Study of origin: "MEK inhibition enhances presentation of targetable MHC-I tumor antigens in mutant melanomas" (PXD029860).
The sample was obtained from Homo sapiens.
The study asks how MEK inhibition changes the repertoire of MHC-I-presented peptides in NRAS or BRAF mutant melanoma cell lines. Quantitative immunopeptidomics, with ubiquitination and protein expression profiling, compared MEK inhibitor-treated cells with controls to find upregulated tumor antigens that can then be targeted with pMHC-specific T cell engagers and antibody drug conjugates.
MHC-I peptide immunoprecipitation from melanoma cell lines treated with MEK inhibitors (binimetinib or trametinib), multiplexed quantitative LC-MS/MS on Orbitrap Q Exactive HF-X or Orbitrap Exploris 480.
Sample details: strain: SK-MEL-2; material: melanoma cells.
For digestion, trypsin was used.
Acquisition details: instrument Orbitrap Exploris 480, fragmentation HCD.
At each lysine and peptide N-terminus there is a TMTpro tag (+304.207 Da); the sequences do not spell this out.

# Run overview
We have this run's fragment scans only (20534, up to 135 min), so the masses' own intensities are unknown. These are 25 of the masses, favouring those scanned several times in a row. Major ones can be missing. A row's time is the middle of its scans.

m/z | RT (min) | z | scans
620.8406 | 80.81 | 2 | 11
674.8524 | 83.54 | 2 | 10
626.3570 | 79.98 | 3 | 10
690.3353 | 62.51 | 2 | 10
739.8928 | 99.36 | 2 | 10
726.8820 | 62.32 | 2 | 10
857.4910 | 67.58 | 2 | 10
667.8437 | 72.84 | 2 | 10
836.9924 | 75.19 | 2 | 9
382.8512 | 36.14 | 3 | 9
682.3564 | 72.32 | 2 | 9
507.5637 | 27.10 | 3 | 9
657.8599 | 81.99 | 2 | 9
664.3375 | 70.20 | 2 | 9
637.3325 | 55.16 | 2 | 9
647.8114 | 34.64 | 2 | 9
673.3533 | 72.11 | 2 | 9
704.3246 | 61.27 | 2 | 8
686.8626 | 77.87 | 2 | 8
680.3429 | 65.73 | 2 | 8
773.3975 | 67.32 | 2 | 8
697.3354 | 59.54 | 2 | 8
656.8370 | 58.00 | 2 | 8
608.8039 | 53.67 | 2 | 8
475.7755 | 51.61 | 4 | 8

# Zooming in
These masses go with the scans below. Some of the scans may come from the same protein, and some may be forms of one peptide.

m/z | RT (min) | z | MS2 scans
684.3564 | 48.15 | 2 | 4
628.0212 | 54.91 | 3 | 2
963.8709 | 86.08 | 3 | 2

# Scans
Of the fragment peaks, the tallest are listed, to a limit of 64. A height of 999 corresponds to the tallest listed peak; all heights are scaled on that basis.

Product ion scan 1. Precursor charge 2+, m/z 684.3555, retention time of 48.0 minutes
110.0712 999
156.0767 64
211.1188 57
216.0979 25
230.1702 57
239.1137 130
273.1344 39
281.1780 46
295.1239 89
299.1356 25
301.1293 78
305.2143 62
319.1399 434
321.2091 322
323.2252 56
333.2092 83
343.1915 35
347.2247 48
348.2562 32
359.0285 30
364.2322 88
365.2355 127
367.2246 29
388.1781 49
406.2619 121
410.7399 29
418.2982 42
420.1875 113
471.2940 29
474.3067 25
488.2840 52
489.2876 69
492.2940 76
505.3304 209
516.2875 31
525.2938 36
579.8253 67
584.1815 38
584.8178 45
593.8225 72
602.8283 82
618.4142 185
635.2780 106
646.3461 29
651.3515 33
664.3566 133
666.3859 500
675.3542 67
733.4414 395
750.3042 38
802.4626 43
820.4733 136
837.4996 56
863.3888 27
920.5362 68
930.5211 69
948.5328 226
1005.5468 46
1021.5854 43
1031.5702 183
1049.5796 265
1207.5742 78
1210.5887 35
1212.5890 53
Fragment matches: 110.07 = Imm-H; 319.14 = y2; 733.44 = b4; 1049.58 = b7; 948.53 = b6; 505.33 = b2; 618.41 = b3; 1031.57 = b7-18; 820.47 = b5; 239.11 = TH internal; 406.26 = b1; 420.19 = y3; 635.28 = y5; 301.13 = y2-18; 593.82 = b8(2+); 930.52 = b6-18; 920.54 = a6; 675.35 = prec-18(2+); 305.21 = cleaved tag; 211.12 = TH-28 internal; 584.82 = b8-18(2+); 802.46 = b5-18; 1021.59 = a7; 750.30 = y6; 863.39 = y7; 216.10 = SQ internal
First choice: TVIDSQTHY (99%)
From: Transmembrane emp24 domain-containing protein 3 (TMED3, Q9Y3Q3)

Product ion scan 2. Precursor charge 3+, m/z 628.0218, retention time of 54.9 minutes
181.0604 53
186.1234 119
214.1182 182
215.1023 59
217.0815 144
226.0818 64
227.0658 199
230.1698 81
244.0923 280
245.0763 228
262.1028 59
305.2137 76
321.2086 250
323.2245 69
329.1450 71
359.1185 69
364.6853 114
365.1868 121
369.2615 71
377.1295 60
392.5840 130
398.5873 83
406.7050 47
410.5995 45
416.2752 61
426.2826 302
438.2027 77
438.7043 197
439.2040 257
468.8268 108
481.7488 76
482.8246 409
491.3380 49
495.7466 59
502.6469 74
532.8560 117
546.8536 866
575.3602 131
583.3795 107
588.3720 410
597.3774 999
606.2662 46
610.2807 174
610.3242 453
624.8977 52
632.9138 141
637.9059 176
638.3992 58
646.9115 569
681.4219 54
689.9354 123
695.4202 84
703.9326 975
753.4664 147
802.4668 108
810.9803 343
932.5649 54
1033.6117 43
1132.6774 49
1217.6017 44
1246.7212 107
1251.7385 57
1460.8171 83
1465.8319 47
Fragment matches: 597.38 = b5(2+); 703.93 = b7(2+); 546.85 = b4(2+); 646.91 = b6(2+); 588.37 = b5-18(2+); 482.82 = b3(2+); 810.98 = b9(2+); 426.28 = b2(2+); 244.09 = y2-18; 245.08 = y2-17; 214.12 = VN internal; 637.91 = b6-18(2+); 753.47 = b8(2+); 186.12 = VN-28 internal; 802.47 = b9-17(2+); 695.42 = b7-17(2+); 305.21 = cleaved tag; 329.15 = NVD internal; 369.26 = b1(2+); 359.12 = y3-18; 377.13 = y3; 215.10 = VD internal; 262.10 = y2; 638.40 = b6-17(2+)
First choice: KNLQTVNVDEN (99%)
From: Large ribosomal subunit protein eL31 (RPL31, P62899)

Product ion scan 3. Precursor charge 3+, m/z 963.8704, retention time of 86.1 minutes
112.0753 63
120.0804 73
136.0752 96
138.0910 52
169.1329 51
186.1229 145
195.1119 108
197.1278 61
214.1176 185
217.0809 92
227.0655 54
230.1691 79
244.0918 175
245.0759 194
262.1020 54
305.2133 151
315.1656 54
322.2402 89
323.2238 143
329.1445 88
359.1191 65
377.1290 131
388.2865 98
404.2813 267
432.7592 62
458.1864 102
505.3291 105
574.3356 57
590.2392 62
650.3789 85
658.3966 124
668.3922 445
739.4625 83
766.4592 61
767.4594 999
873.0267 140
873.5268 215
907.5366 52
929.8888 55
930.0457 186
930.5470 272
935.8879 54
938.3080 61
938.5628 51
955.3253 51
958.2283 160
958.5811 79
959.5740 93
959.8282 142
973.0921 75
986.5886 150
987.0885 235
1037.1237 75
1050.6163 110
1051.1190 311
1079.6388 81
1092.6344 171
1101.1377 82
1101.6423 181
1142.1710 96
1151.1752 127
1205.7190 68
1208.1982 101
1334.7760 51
Compared with scan 2, this peptide measures about 1007.55 Da heavier. Shared peaks include scan 2's y2 and y3. Moved by the same mass, divided by the ion's charge: scan 2's b1(2+) to 873.03 (b10(2+) here), b2(2+) to 930.05 (b11(2+) here), b3(2+) to 986.59 (b12(2+) here), b4(2+) to 1050.62 (b13(2+) here), b5(2+) to 1101.14 (b14(2+) here).
Fragment matches: 767.46 = b4; 668.39 = b3; 930.55 = b11(2+) isotope; 404.28 = b1; 987.09 = b12(2+) isotope; 873.53 = b10(2+) isotope; 245.08 = y2-17; 930.05 = b11(2+); 214.12 = VN internal; 1101.64 = b14(2+) isotope; 244.09 = y2-18; 1092.63 = b14-17(2+); 305.21 = cleaved tag; 986.59 = b12(2+); 186.12 = VN-28 internal; 873.03 = b10(2+); 377.13 = y3; 1050.62 = b13(2+); 505.33 = b2; 458.19 = y4-18; 1142.17 = b15-17(2+); 136.08 = Imm-Y; 329.14 = NVD internal; 650.38 = b3-18; 739.46 = a4; 1101.14 = b14(2+); 120.08 = Imm-F; 359.12 = y3-18; 590.24 = y5; 197.13 = VP internal; 262.10 = y2; 315.17 = TVN internal; 169.13 = VP-28 internal
First choice: VTYVPVTTFKNLQTVNVDEN (99%)
From: Large ribosomal subunit protein eL31 (RPL31, P62899)

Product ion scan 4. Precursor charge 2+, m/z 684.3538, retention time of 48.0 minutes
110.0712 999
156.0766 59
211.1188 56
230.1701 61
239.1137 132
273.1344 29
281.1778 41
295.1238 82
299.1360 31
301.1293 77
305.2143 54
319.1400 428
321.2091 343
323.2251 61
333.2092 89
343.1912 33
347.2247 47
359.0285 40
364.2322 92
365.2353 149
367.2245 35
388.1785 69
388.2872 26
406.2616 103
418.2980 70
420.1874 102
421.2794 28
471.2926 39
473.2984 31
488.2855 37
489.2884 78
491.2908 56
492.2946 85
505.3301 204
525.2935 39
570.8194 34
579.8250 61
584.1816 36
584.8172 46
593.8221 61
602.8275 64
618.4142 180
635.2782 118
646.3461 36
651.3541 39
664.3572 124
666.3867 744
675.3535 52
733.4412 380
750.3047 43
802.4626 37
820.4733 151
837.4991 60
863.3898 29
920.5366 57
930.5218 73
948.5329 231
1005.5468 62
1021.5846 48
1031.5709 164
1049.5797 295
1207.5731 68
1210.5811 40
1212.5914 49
Same precursor as scan 1 and at about the same time. Shared peaks include that scan's b6, b7, b8(2+), y2, y3, y5, y6 and y7.
Fragment matches: 110.07 = Imm-H; 319.14 = y2; 733.44 = b4; 1049.58 = b7; 948.53 = b6; 505.33 = b2; 618.41 = b3; 1031.57 = b7-18; 820.47 = b5; 239.11 = TH internal; 635.28 = y5; 406.26 = b1; 420.19 = y3; 301.13 = y2-18; 930.52 = b6-18; 593.82 = b8(2+); 920.54 = a6; 211.12 = TH-28 internal; 305.21 = cleaved tag; 675.35 = prec-18(2+); 1021.58 = a7; 584.82 = b8-18(2+); 750.30 = y6; 802.46 = b5-18; 863.39 = y7
First choice: TVIDSQTHY (90%)
From: Transmembrane emp24 domain-containing protein 3 (TMED3, Q9Y3Q3)

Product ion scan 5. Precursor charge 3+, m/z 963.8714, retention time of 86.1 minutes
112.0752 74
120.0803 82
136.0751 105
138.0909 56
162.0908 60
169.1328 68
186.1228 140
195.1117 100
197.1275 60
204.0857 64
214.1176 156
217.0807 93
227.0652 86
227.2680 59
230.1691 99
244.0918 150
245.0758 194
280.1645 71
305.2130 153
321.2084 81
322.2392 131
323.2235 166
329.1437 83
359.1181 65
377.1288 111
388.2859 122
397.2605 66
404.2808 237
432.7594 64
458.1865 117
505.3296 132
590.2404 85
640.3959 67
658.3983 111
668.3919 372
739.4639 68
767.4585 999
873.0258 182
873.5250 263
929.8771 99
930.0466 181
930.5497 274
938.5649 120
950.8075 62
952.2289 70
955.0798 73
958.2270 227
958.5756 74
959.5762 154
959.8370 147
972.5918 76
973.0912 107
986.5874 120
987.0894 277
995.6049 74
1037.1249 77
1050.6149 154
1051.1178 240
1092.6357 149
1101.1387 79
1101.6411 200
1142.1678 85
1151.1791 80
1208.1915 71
The same precursor as scan 3 and at about the same time. Shared peaks include scan 3's b4, b10(2+), b11(2+), b12(2+), b13(2+), b14(2+), y3 and y5.
Fragment matches: 767.46 = b4; 668.39 = b3; 987.09 = b12(2+) isotope; 930.55 = b11(2+) isotope; 873.53 = b10(2+) isotope; 1051.12 = b13(2+) isotope; 404.28 = b1; 1101.64 = b14(2+) isotope; 245.08 = y2-17; 873.03 = b10(2+); 930.05 = b11(2+); 214.12 = VN internal; 1050.61 = b13(2+); 305.21 = cleaved tag; 244.09 = y2-18; 1092.64 = b14-17(2+); 186.12 = VN-28 internal; 505.33 = b2; 986.59 = b12(2+); 458.19 = y4-18; 377.13 = y3; 136.08 = Imm-Y; 590.24 = y5; 1142.17 = b15-17(2+); 329.14 = NVD internal; 120.08 = Imm-F; 1101.14 = b14(2+); 739.46 = a4; 169.13 = VP-28 internal; 640.40 = a3; 359.12 = y3-18; 197.13 = VP internal
First choice: VTYVPVTTFKNLQTVNVDEN (99%)
From: Large ribosomal subunit protein eL31 (RPL31, P62899)

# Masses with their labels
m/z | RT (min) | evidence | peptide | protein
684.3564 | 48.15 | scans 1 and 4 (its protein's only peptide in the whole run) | TVIDSQTHY | TMED3 (rests on one peptide)
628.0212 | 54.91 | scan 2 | KNLQTVNVDEN | RPL31
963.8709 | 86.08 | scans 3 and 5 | VTYVPVTTFKNLQTVNVDEN | RPL31

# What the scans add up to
- Scans 2, 3 and 5: 2 peptides of Large ribosomal subunit protein eL31 (RPL31, P62899). These scans cover residues 106-125 of its 125 residues.